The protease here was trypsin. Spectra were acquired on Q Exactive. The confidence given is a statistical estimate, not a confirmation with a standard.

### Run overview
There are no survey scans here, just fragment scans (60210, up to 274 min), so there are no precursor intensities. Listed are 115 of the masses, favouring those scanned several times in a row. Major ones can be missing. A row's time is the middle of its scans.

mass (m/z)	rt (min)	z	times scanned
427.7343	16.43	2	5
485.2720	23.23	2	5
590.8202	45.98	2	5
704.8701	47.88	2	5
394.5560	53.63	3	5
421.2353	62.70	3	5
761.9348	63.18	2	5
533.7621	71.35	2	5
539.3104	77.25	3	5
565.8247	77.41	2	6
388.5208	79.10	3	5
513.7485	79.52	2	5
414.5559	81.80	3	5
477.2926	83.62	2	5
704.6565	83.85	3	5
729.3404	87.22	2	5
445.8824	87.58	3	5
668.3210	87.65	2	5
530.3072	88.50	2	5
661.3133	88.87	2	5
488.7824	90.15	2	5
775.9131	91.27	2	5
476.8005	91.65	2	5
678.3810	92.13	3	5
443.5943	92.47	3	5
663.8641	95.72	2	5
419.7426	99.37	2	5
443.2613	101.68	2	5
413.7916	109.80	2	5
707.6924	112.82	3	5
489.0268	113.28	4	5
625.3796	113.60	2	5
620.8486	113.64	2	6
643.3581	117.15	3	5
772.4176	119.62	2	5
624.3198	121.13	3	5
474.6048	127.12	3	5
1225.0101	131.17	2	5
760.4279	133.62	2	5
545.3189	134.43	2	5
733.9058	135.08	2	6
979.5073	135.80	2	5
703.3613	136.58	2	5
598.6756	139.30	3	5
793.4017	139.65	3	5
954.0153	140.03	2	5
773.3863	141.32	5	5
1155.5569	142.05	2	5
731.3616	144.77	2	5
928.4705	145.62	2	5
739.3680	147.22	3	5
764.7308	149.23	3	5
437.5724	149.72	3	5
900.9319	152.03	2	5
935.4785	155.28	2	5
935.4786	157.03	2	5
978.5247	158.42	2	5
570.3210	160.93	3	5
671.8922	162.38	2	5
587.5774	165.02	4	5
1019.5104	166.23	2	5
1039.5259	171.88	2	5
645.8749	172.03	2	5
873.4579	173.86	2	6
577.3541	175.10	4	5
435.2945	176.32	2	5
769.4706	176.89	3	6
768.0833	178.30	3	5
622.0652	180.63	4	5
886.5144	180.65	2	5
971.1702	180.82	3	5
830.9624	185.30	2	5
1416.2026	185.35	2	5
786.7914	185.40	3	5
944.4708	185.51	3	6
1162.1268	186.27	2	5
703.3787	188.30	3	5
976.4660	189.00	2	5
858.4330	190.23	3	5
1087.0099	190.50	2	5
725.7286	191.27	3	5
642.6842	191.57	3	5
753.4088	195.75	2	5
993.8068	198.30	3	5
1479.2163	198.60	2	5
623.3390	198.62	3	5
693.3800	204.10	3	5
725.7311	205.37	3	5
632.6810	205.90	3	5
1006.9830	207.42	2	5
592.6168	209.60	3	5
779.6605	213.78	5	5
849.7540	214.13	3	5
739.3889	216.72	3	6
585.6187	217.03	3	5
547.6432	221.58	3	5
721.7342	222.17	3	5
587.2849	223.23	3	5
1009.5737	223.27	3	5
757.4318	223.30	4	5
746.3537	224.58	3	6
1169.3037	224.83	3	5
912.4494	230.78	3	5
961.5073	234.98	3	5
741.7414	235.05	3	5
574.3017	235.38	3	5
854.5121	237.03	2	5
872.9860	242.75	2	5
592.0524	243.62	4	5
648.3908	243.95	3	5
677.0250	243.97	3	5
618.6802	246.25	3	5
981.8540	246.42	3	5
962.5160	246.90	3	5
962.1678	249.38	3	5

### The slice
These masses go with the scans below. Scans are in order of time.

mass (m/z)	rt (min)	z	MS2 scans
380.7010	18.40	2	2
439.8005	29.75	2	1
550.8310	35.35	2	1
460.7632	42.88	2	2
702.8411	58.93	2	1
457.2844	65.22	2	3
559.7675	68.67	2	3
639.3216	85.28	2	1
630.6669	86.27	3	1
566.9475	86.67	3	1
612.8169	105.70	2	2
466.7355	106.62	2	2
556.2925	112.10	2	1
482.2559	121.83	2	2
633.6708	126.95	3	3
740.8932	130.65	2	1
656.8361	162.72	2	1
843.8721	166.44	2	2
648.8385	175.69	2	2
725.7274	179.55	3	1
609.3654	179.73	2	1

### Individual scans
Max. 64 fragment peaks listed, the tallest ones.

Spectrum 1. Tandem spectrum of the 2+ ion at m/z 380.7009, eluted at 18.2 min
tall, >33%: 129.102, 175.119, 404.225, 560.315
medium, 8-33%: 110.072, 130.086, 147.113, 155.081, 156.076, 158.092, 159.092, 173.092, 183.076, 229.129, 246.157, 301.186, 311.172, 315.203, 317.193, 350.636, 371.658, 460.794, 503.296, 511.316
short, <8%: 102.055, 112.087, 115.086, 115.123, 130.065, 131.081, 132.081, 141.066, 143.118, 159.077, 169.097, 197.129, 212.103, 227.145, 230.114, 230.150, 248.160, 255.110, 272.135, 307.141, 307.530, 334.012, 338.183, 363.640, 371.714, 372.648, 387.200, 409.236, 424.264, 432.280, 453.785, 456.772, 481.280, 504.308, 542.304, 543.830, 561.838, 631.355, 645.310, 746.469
Best candidate: EAGVSAAR (99%)
Ion assignments: {"102.055": "a1+", "112.087": "imm R-NH3", "131.081": "int. SA-CO", "141.066": "int. SA-H2O", "158.092": "y1-NH3+", "159.077": "int. SA", "173.092": "a2+", "175.119": "y1+", "183.076": "b2-H2O+", "229.129": "y2-NH3+", "230.114": "a3+", "246.157": "y2+", "317.193": "y3+", "387.200": "y4-NH3+", "404.225": "y4+", "503.296": "y5+", "542.304": "y6-H2O+", "560.315": "y6+", "631.355": "y7+"}

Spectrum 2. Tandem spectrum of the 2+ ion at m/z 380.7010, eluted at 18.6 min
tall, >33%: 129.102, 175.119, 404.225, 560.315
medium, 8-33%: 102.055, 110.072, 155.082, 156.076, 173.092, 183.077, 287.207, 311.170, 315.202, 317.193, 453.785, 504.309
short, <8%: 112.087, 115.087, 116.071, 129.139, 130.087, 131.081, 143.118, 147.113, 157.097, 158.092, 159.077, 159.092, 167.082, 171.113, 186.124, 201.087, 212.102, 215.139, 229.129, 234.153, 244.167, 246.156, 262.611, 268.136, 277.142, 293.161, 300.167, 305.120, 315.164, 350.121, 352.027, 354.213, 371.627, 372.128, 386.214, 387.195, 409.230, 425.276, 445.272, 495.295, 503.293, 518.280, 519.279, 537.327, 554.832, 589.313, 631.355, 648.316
Same precursor as scan 1 and at about the same time. The peaks in common include scan 1's y1+, y2+, y3+, y4+, y5+, y6+ and y7+.
Best candidate: EAGVSAAR (99%)
Ion assignments: {"102.055": "a1+", "112.087": "imm R-NH3", "129.102": "int. GV-CO", "131.081": "int. SA-CO", "157.097": "int. GV", "158.092": "y1-NH3+", "159.077": "int. SA", "173.092": "a2+", "175.119": "y1+", "183.077": "b2-H2O+", "201.087": "b2+", "229.129": "y2-NH3+", "246.156": "y2+", "300.167": "y3-NH3+", "315.164": "int. AGVS", "317.193": "y3+", "386.214": "y4-H2O+", "387.195": "y4-NH3+", "404.225": "y4+", "503.293": "y5+", "560.315": "y6+", "631.355": "y7+"}

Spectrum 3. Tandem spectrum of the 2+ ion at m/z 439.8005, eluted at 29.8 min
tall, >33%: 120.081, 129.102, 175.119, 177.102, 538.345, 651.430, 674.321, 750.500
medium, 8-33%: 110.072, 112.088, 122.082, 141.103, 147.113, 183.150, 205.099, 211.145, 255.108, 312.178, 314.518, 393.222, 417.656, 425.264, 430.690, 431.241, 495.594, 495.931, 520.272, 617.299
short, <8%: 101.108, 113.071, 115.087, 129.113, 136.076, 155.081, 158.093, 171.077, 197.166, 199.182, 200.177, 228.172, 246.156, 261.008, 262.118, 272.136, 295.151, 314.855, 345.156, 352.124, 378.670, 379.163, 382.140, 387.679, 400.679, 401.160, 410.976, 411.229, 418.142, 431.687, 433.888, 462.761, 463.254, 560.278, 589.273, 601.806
Best candidate: KVIIIHR (99%)
Ion assignments: {"101.108": "a1+", "110.072": "imm H", "112.088": "imm R-NH3", "129.113": "imm R", "158.093": "y1-NH3+", "175.119": "y1+", "200.177": "a2+", "211.145": "b2-NH3+", "228.172": "b2+", "295.151": "y2-NH3+", "312.178": "y2+", "425.264": "y3+", "538.345": "y4+", "651.430": "y5+", "750.500": "y6+"}

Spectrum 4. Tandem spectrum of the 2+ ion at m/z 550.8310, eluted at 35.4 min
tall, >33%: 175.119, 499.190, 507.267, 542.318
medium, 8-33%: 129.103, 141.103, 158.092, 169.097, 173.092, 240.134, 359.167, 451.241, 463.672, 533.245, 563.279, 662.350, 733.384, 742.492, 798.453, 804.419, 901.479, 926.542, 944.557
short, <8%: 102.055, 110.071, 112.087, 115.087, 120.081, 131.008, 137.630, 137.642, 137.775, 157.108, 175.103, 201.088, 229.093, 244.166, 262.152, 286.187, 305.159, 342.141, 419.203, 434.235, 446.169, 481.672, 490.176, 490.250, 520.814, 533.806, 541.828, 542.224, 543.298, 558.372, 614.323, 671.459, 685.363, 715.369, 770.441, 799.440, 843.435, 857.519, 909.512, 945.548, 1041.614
Best candidate: RSDAIAALKR (99%)
Ion assignments: {"112.087": "imm R-NH3", "157.108": "y1-H2O+", "158.092": "y1-NH3+", "175.119": "y1+", "286.187": "y2-NH3+", "342.141": "b3-NH3+", "359.167": "b3+", "541.828": "parent-H2O++", "542.318": "parent-NH3++", "558.372": "y5+", "614.323": "b6+", "671.459": "y6+", "685.363": "b7+", "742.492": "y7+", "798.453": "b8+", "857.519": "y8+", "909.512": "b9-NH3+", "926.542": "b9+", "944.557": "y9+"}

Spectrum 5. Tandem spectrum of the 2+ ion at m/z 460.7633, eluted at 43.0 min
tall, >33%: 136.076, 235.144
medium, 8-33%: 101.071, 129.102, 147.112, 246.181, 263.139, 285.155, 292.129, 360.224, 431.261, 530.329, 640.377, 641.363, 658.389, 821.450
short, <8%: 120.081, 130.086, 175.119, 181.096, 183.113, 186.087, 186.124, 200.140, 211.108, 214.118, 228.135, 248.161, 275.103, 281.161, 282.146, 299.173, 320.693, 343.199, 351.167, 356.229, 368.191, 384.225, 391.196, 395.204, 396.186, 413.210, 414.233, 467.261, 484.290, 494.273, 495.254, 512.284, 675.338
Best candidate: VYQVANVK (99%)
Ion assignments: {"101.071": "imm Q", "129.102": "y1-H2O+", "130.086": "y1-NH3+", "136.076": "imm Y", "147.112": "y1+", "186.087": "int. AN", "186.124": "int. NV-CO", "200.140": "int. QV-CO", "214.118": "int. NV", "228.135": "int. QV", "235.144": "a2+", "246.181": "y2+", "263.139": "b2+", "285.155": "int. VAN", "292.129": "int. YQ", "299.173": "int. QVA", "343.199": "y3-NH3+", "360.224": "y3+", "384.225": "int. VANV", "391.196": "b3+", "413.210": "int. QVAN", "414.233": "y4-NH3+", "431.261": "y4+", "530.329": "y5+", "641.363": "y6-NH3+", "658.389": "y6+", "675.338": "b6+", "821.450": "y7+"}

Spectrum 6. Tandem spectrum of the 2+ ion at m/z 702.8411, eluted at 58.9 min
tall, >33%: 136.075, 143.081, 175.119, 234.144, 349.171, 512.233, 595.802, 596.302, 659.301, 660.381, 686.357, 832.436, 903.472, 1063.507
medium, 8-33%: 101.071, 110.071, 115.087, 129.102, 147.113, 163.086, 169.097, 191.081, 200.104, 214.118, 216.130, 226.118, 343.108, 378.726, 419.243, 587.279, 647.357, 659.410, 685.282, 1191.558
Best candidate: AAAQC[Carbamidomethyl]AGQEVMIR (99%)
Ion assignments: {"101.071": "imm Q", "115.087": "a2+", "143.081": "b2+", "175.119": "y1+", "214.118": "b3+", "419.243": "y3+", "587.279": "y10-H2O++", "647.357": "y5+", "832.436": "y7+", "903.472": "y8+", "1063.507": "y9+", "1191.558": "y10+"}

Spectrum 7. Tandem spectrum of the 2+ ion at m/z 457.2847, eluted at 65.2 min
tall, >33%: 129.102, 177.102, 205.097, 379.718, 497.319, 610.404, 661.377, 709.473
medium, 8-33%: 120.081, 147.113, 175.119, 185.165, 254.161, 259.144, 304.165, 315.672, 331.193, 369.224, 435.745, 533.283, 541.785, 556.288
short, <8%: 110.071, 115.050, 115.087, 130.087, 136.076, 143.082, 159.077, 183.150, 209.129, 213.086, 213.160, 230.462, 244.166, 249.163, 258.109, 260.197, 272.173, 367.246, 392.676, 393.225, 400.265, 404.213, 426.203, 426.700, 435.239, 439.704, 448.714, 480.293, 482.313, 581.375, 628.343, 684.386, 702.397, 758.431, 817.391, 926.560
Best candidate: GFVLPRPK (99%)
Ion assignments: {"120.081": "imm F", "129.102": "y1-H2O+", "130.087": "y1-NH3+", "147.113": "y1+", "177.102": "a2+", "185.165": "int. VL-CO", "205.097": "b2+", "213.160": "int. VL", "244.166": "y2+", "249.163": "y4++", "254.161": "int. PR", "304.165": "b3+", "367.246": "int. LPR", "400.265": "y3+", "480.293": "y4-NH3+", "497.319": "y4+", "610.404": "y5+", "709.473": "y6+"}

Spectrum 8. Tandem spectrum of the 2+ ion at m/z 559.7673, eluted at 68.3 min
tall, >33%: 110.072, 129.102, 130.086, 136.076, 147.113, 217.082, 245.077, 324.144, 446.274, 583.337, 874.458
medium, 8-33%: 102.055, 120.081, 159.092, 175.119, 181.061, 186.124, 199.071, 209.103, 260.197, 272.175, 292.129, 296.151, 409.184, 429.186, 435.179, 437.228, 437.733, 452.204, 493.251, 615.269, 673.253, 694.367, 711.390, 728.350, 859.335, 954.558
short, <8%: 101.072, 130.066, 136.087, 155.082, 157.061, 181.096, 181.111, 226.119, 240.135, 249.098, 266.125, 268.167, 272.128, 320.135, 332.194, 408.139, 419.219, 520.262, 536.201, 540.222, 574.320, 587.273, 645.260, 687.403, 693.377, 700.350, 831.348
Best candidate: DEYQHWIK (99%)
Ion assignments: {"101.072": "imm Q", "102.055": "imm E", "110.072": "imm H", "129.102": "y1-H2O+", "130.086": "y1-NH3+", "136.076": "imm Y", "147.113": "y1+", "159.092": "imm W", "217.082": "a2+", "245.077": "b2+", "260.197": "y2+", "266.125": "int. QH", "292.129": "int. YQ", "296.151": "int. HW-CO", "324.144": "int. HW", "408.139": "b3+", "429.186": "int. YQH", "437.228": "int. HWI", "437.733": "y6++", "446.274": "y3+", "452.204": "int. QHW", "493.251": "y7-H2O++", "536.201": "b4+", "583.337": "y4+", "615.269": "int. YQHW", "645.260": "a5+", "673.253": "b5+", "694.367": "y5-NH3+", "711.390": "y5+", "831.348": "a6+", "859.335": "b6+", "874.458": "y6+"}

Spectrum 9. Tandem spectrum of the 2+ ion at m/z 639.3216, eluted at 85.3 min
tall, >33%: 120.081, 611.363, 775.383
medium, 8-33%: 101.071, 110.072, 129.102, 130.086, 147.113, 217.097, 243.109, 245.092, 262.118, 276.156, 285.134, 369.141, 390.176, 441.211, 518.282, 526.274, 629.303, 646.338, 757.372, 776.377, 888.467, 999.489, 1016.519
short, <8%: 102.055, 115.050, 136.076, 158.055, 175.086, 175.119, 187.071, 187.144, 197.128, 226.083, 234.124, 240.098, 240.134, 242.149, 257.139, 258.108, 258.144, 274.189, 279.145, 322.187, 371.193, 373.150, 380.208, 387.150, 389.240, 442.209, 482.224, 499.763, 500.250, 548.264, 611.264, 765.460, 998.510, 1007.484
Best candidate: FNQIEQELEK (99%)
Ion assignments: {"101.071": "imm Q", "102.055": "imm E", "120.081": "imm F", "129.102": "y1-H2O+", "130.086": "y1-NH3+", "147.113": "y1+", "234.124": "a2+", "240.098": "int. EQ-H2O", "242.149": "int. QI", "243.109": "int. NQ", "245.092": "b2-NH3+", "258.108": "int. EQ", "258.144": "y2-H2O+", "262.118": "b2+", "276.156": "y2+", "369.141": "int. EQE-H2O", "371.193": "int. QIE", "373.150": "b3-NH3+", "387.150": "int. EQE", "389.240": "y3+", "390.176": "b3+", "499.763": "y8-H2O++", "500.250": "y8-NH3++", "518.282": "y4+", "646.338": "y5+", "757.372": "y6-H2O+", "775.383": "y6+", "888.467": "y7+", "998.510": "y8-H2O+", "999.489": "y8-NH3+", "1016.519": "y8+"}

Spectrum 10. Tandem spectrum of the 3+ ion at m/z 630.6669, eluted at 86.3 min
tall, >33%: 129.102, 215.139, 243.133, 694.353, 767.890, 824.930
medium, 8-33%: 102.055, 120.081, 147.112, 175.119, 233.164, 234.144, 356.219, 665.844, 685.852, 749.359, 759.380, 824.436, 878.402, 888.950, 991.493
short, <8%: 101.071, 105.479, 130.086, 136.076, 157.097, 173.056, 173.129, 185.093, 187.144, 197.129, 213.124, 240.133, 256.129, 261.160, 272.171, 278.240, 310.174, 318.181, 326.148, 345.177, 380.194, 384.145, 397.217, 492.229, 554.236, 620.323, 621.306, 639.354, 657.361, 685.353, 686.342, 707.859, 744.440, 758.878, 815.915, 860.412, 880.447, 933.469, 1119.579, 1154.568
Best candidate: LEIFGPNKLEEKEESK (99%)
Ion assignments: {"102.055": "imm E", "120.081": "imm F", "129.102": "y1-H2O+", "130.086": "y1-NH3+", "147.112": "y1+", "215.139": "a2+", "233.164": "int. IF-CO", "234.144": "y2+", "243.133": "b2+", "261.160": "int. IF", "318.181": "int. IFG", "345.177": "y3-H2O+", "356.219": "b3+", "397.217": "int. GPNK", "492.229": "y4+", "620.323": "y5+", "639.354": "b6-H2O+", "657.361": "b6+", "665.844": "y11++", "685.353": "y12-H2O++", "694.353": "y12++", "749.359": "y6+", "758.878": "y13-H2O++", "759.380": "y13-NH3++", "767.890": "y13++", "815.915": "y14-NH3++", "824.436": "y14++", "824.930": "y14++ isotope", "878.402": "y7+", "880.447": "y15-NH3++", "888.950": "y15++", "991.493": "y8+", "1119.579": "y9+"}

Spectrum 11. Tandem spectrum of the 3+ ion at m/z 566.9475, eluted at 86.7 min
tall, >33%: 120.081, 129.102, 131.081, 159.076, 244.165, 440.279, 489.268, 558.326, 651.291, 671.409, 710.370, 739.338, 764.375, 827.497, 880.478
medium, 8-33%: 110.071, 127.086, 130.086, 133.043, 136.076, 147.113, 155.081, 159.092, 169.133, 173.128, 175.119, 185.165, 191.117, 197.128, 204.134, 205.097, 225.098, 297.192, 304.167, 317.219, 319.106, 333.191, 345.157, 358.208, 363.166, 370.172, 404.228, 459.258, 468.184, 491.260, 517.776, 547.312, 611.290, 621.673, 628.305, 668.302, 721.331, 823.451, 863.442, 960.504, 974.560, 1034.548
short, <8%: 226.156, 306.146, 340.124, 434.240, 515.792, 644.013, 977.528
Best candidate: ASISHDQPVLC[Carbamidomethyl]SAWK (99%)
Ion assignments: {"110.071": "imm H", "129.102": "y1-H2O+", "130.086": "y1-NH3+", "131.081": "a2+", "133.043": "imm C(cam)", "147.113": "y1+", "159.076": "b2+", "159.092": "imm W", "244.165": "a3+", "306.146": "b6++", "319.106": "int. C[Carbamidomethyl]SA", "333.191": "y2+", "340.124": "int. SHD", "345.157": "int. SAW", "370.172": "b7++", "404.228": "y3+", "468.184": "int. SHDQ", "491.260": "y4+", "651.291": "y5+", "721.331": "b7-H2O+", "739.338": "b7+", "764.375": "y6+", "863.442": "y7+", "960.504": "y8+"}

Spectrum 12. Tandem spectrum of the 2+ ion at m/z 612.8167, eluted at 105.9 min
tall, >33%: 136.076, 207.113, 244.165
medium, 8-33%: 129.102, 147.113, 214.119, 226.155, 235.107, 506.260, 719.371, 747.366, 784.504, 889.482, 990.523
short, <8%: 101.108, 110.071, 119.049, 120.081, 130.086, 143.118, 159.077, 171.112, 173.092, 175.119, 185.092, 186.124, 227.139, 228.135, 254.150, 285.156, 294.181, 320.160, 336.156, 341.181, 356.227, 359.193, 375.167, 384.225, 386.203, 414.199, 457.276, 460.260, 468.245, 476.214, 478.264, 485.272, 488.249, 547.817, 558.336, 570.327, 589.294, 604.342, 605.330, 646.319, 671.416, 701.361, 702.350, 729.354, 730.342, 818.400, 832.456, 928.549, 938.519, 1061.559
Best candidate: YATGINVFDPK (99%)
Ion assignments: {"101.108": "imm K", "120.081": "imm F", "129.102": "y1-H2O+", "130.086": "y1-NH3+", "136.076": "imm Y", "143.118": "int. GI-CO", "147.113": "y1+", "159.077": "int. TG", "171.112": "int. GI", "173.092": "int. AT", "186.124": "int. NV-CO", "207.113": "a2+", "214.119": "int. NV", "226.155": "y2-H2O+", "227.139": "y2-NH3+", "228.135": "int. IN", "235.107": "b2+", "244.165": "y2+", "285.156": "int. GIN", "336.156": "b3+", "341.181": "y3-H2O+", "359.193": "y3+", "375.167": "b4-H2O+", "384.225": "int. GINV", "386.203": "int. TGIN", "476.214": "int. NVFD", "478.264": "a5+", "488.249": "b5-H2O+", "506.260": "b5+", "605.330": "y5+", "701.361": "b7-H2O+", "702.350": "b7-NH3+", "719.371": "b7+", "832.456": "y7+", "889.482": "y8+", "990.523": "y9+", "1061.559": "y10+"}

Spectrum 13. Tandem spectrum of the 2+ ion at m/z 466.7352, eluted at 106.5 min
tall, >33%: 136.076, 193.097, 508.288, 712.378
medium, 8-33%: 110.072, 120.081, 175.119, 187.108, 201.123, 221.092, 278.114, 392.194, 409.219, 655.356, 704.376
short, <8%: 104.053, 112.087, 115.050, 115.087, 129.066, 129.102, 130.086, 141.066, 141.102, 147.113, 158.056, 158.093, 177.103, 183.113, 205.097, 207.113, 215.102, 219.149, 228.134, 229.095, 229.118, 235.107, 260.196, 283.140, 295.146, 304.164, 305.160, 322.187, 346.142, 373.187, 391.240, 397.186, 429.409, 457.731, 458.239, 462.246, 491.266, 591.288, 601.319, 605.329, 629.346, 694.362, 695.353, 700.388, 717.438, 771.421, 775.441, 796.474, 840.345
Best candidate: GYGFVSFR (99%)
Ion assignments: {"112.087": "imm R-NH3", "120.081": "imm F", "136.076": "imm Y", "158.093": "y1-NH3+", "175.119": "y1+", "177.103": "int. GF-CO", "187.108": "int. VS", "193.097": "a2+", "205.097": "int. GF", "207.113": "int. SF-CO", "221.092": "b2+", "235.107": "int. SF", "278.114": "b3+", "304.164": "int. GFV", "305.160": "y2-NH3+", "322.187": "y2+", "392.194": "y3-NH3+", "409.219": "y3+", "457.731": "parent-H2O++", "491.266": "y4-NH3+", "508.288": "y4+", "655.356": "y5+", "694.362": "y6-H2O+", "695.353": "y6-NH3+", "712.378": "y6+"}

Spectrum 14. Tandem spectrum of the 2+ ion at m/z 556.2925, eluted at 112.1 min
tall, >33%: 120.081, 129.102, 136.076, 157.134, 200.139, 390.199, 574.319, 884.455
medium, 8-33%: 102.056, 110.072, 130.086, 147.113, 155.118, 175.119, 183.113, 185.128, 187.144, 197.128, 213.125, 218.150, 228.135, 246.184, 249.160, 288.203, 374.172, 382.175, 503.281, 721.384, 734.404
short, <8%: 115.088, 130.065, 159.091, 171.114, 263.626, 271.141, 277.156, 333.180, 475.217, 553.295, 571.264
Best candidate: NLYFAIGDAK (99%)
Ion assignments: {"120.081": "imm F", "129.102": "y1-H2O+", "130.086": "y1-NH3+", "136.076": "imm Y", "147.113": "y1+", "157.134": "int. AI-CO", "171.114": "int. IG", "185.128": "int. AI", "200.139": "a2+", "218.150": "y2+", "228.135": "b2+", "249.160": "int. LY-CO", "277.156": "int. LY", "333.180": "y3+", "374.172": "b3-NH3+", "382.175": "int. YFA", "390.199": "y4+", "503.281": "y5+", "574.319": "y6+", "721.384": "y7+", "884.455": "y8+"}

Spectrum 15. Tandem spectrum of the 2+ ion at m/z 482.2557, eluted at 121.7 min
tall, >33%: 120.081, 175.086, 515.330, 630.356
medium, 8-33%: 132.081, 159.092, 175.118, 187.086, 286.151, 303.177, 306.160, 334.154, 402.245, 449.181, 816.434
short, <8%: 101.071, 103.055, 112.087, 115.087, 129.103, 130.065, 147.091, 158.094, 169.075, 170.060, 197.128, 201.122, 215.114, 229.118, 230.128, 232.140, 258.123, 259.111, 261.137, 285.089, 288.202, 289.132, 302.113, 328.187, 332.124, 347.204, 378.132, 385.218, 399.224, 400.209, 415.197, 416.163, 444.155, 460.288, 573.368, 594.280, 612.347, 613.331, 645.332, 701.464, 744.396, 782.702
Best candidate: FWDLVAGR (99%)
Ion assignments: {"112.087": "imm R-NH3", "120.081": "imm F", "158.094": "y1-NH3+", "159.092": "imm W", "175.118": "y1+", "201.122": "int. DL-CO", "215.114": "y2-NH3+", "229.118": "int. DL", "232.140": "y2+", "286.151": "y3-NH3+", "302.113": "int. WD", "303.177": "y3+", "306.160": "a2+", "328.187": "int. DLV", "334.154": "b2+", "385.218": "y4-NH3+", "399.224": "int. DLVA", "400.209": "y7-NH3++", "402.245": "y4+", "415.197": "int. WDL", "449.181": "b3+", "515.330": "y5+", "612.347": "y6-H2O+", "613.331": "y6-NH3+", "630.356": "y6+", "816.434": "y7+"}

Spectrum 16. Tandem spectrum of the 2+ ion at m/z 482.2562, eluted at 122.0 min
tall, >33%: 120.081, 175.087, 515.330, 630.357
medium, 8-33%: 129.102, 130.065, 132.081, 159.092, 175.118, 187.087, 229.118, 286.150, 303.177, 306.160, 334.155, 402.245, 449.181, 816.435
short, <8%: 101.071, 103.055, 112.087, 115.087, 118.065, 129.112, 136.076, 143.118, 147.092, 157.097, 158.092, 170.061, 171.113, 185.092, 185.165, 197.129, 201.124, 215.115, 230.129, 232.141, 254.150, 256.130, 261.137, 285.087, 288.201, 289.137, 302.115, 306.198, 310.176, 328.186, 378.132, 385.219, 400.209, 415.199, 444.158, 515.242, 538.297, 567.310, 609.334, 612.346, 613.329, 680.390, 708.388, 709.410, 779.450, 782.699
The same precursor as scan 15 and at about the same time. Shared peaks include that scan's b3+, y1+, y2+, y3+, y4+, y5+, y6+ and y7+.
Best candidate: FWDLVAGR (99%)
Ion assignments: {"112.087": "imm R-NH3", "120.081": "imm F", "129.112": "imm R", "143.118": "int. VA-CO", "158.092": "y1-NH3+", "159.092": "imm W", "171.113": "int. VA", "175.118": "y1+", "201.124": "int. DL-CO", "215.115": "y2-NH3+", "229.118": "int. DL", "232.141": "y2+", "286.150": "y3-NH3+", "302.115": "int. WD", "303.177": "y3+", "306.160": "a2+", "328.186": "int. DLV", "334.155": "b2+", "385.219": "y4-NH3+", "400.209": "y7-NH3++", "402.245": "y4+", "415.199": "int. WDL", "449.181": "b3+", "515.330": "y5+", "612.346": "y6-H2O+", "613.329": "y6-NH3+", "630.357": "y6+", "816.435": "y7+"}

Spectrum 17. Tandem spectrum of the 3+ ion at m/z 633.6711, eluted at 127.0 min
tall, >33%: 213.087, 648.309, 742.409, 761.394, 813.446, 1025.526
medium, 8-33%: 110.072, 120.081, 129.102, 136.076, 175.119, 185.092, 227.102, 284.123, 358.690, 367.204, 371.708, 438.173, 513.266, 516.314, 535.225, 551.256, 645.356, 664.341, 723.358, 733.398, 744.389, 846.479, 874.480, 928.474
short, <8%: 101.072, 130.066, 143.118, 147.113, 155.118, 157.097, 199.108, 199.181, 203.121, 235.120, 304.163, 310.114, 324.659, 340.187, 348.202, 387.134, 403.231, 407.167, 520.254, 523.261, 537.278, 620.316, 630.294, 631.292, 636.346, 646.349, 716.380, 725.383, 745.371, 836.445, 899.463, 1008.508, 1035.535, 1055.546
Best candidate: LPHGDQLLPDAPE[Methyl]VVER (40%); or LPHGDQLLPDAPEVVE[Methyl]R (5%); or another sequence or form (55%)
Localization is not certain.
Ion assignments, taking the likeliest candidate: {"101.072": "imm Q", "110.072": "imm H", "175.119": "y1+", "185.092": "int. PD-CO", "213.087": "int. PD", "235.120": "int. PH", "284.123": "int. PDA", "304.163": "y2+", "310.114": "int. HGD", "324.659": "b6++", "340.187": "int. PE[Methyl]V", "348.202": "b3+", "371.708": "y6++", "403.231": "y3+", "407.167": "int. PHGD", "438.173": "int. HGDQ", "513.266": "y9++", "520.254": "b5+", "535.225": "int. PHGDQ", "620.316": "a6+", "630.294": "b6-H2O+", "645.356": "y5+", "648.309": "b6+", "725.383": "y6-NH3+", "733.398": "a7+", "742.409": "y6+", "761.394": "b7+", "813.446": "y7+", "846.479": "a8+", "874.480": "b8+", "928.474": "y8+", "1008.508": "y9-NH3+", "1025.526": "y9+"}

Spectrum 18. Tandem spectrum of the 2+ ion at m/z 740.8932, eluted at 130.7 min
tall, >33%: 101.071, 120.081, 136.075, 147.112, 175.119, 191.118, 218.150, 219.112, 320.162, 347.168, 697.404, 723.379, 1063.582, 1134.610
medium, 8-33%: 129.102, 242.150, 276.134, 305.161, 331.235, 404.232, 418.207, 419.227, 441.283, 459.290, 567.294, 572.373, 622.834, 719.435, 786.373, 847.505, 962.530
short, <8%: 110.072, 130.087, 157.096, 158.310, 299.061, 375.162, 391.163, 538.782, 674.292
Best candidate: AFQATDQFLQIAK (99%)
Ion assignments: {"101.071": "imm Q", "120.081": "imm F", "129.102": "y1-H2O+", "130.087": "y1-NH3+", "147.112": "y1+", "191.118": "a2+", "218.150": "y2+", "219.112": "b2+", "242.150": "int. LQ", "276.134": "int. FQ", "331.235": "y3+", "347.168": "b3+", "418.207": "b4+", "441.283": "y4-H2O+", "459.290": "y4+", "572.373": "y5+", "622.834": "y11-H2O++", "719.435": "y6+", "847.505": "y7+", "962.530": "y8+", "1063.582": "y9+", "1134.610": "y10+"}

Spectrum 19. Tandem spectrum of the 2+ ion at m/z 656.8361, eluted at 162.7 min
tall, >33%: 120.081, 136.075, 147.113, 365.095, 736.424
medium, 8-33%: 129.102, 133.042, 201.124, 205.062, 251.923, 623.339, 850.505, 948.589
Best candidate: M[Oxidation]GC[Carbamidomethyl]VILSFLEK (99%)
Ion assignments: {"120.081": "imm F", "129.102": "y1-H2O+", "133.042": "imm C(cam)", "147.113": "y1+", "201.124": "int. LS", "205.062": "b2+", "365.095": "b3+", "623.339": "y5+", "736.424": "y6+", "948.589": "y8+"}

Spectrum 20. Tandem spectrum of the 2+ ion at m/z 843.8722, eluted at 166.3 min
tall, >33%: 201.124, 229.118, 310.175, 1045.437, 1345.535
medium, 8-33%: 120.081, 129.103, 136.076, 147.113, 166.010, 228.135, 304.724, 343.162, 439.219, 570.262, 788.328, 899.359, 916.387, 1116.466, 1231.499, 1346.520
Best candidate: DLLNDAEQSMMEYK (99%)
Ion assignments: {"129.103": "y1-H2O+", "136.076": "imm Y", "147.113": "y1+", "201.124": "a2+", "228.135": "int. LN", "229.118": "b2+", "310.175": "y2+", "343.162": "int. LND", "439.219": "y3+", "570.262": "y4+", "788.328": "y6+", "899.359": "y7-NH3+", "916.387": "y7+", "1045.437": "y8+", "1116.466": "y9+", "1231.499": "y10+", "1345.535": "y11+"}

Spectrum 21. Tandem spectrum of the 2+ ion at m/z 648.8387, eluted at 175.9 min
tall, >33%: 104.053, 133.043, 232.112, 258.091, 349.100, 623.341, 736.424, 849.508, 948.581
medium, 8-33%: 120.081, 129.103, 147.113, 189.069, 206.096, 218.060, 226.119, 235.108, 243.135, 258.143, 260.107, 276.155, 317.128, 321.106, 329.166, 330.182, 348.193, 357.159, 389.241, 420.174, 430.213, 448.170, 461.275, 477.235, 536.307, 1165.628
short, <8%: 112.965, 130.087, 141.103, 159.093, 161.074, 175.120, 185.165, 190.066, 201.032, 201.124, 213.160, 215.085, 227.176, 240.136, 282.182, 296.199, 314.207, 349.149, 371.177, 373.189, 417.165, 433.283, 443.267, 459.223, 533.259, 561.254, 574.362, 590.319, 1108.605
Compared with scan 19, the neutral mass is about 15.99 Da lighter. Shared peaks include scan 19's y1+, y5+, y6+ and y8+. Moved by the same mass: that scan's b2+ to 189.069, b3+ to 349.100.
Best candidate: MGC[Carbamidomethyl]VILSFLEK (99%)
Ion assignments: {"104.053": "imm M", "120.081": "imm F", "129.103": "y1-H2O+", "130.087": "y1-NH3+", "133.043": "imm C(cam)", "147.113": "y1+", "161.074": "a2+", "185.165": "int. VI-CO", "189.069": "b2+", "190.066": "int. GC[Carbamidomethyl]-CO", "201.124": "int. LS", "213.160": "int. VI", "218.060": "int. GC[Carbamidomethyl]", "227.176": "int. IL", "232.112": "int. C[Carbamidomethyl]V-CO", "235.108": "int. SF", "243.135": "int. LE", "258.143": "y2-H2O+", "260.107": "int. C[Carbamidomethyl]V", "276.155": "y2+", "296.199": "int. ILS-H2O", "314.207": "int. ILS", "317.128": "int. GC[Carbamidomethyl]V", "321.106": "a3+", "330.182": "int. LSF-H2O", "348.193": "int. LSF", "349.100": "b3+", "373.189": "int. C[Carbamidomethyl]VI", "389.241": "y3+", "420.174": "a4+", "430.213": "int. GC[Carbamidomethyl]VI", "448.170": "b4+", "461.275": "int. ILSF", "477.235": "int. SFLE", "533.259": "a5+", "536.307": "y4+", "561.254": "b5+", "623.341": "y5+", "736.424": "y6+", "849.508": "y7+", "948.581": "y8+", "1108.605": "y9+", "1165.628": "y10+"}

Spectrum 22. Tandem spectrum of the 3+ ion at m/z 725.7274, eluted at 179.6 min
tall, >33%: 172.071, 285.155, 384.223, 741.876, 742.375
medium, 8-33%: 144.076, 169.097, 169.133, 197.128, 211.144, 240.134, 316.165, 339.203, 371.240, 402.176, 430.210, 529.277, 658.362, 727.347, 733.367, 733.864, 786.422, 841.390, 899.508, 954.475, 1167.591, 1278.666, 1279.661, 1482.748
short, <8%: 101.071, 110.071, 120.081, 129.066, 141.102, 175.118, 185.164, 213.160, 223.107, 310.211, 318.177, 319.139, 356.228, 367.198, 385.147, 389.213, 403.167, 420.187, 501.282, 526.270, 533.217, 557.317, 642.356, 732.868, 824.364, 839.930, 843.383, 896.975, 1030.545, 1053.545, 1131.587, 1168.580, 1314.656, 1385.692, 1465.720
Best candidate: [Carbamyl]-QLVLPVPAFNVINGGSHAGNK (90%)
Ion assignments: {"101.071": "imm Q", "110.071": "imm H", "120.081": "imm F", "129.066": "int. AG", "141.102": "int. PA-CO", "144.076": "a1+", "169.097": "int. PA", "169.133": "int. PV-CO", "172.071": "b1+", "185.164": "int. LV-CO", "197.128": "int. PV", "211.144": "int. LP", "213.160": "int. LV", "285.155": "b2+", "310.211": "int. VLP", "316.165": "int. PAF", "318.177": "y3+", "356.228": "a3+", "367.198": "b3-NH3+", "384.223": "b3+", "389.213": "y4+", "430.210": "int. PAFN", "526.270": "y5+", "529.277": "int. PAFNV", "642.356": "int. PAFNVI", "727.347": "y8+", "732.868": "y15-H2O++", "733.367": "y15-NH3++", "733.864": "y15-NH3++ isotope", "741.876": "y15++", "742.375": "y15++ isotope", "824.364": "y9-NH3+", "839.930": "y17++", "841.390": "y9+", "954.475": "y10+", "1053.545": "y11+", "1167.591": "y12+", "1314.656": "y13+", "1385.692": "y14+", "1465.720": "y15-NH3+", "1482.748": "y15+"}

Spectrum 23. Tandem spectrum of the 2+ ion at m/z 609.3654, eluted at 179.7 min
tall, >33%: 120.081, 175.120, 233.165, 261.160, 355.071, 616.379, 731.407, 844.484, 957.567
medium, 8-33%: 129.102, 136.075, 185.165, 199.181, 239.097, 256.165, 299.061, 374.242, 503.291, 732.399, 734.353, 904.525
Best candidate: LFLIDLGLASR (95%)
Ion assignments: {"120.081": "imm F", "175.120": "y1+", "233.165": "a2+", "261.160": "b2+", "374.242": "b3+", "503.291": "y5+", "616.379": "y6+", "731.407": "y7+", "844.484": "y8+", "957.567": "y9+"}

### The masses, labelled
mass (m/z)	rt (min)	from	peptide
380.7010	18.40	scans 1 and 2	EAGVSAAR
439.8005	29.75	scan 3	KVIIIHR
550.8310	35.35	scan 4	RSDAIAALKR
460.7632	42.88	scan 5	VYQVANVK
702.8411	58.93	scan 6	AAAQC[Carbamidomethyl]AGQEVMIR
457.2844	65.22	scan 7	GFVLPRPK
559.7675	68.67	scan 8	DEYQHWIK
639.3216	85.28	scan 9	FNQIEQELEK
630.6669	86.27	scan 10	LEIFGPNKLEEKEESK
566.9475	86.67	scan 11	ASISHDQPVLC[Carbamidomethyl]SAWK
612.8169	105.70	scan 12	YATGINVFDPK
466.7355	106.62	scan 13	GYGFVSFR
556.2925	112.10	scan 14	NLYFAIGDAK
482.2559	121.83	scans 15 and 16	FWDLVAGR
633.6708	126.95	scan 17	LPHGDQLLPDAPE[Methyl]VVER (only a guess)
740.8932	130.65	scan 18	AFQATDQFLQIAK
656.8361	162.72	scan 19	M[Oxidation]GC[Carbamidomethyl]VILSFLEK
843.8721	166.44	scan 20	DLLNDAEQSMMEYK
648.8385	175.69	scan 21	MGC[Carbamidomethyl]VILSFLEK
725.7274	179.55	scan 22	[Carbamyl]-QLVLPVPAFNVINGGSHAGNK
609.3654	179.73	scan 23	LFLIDLGLASR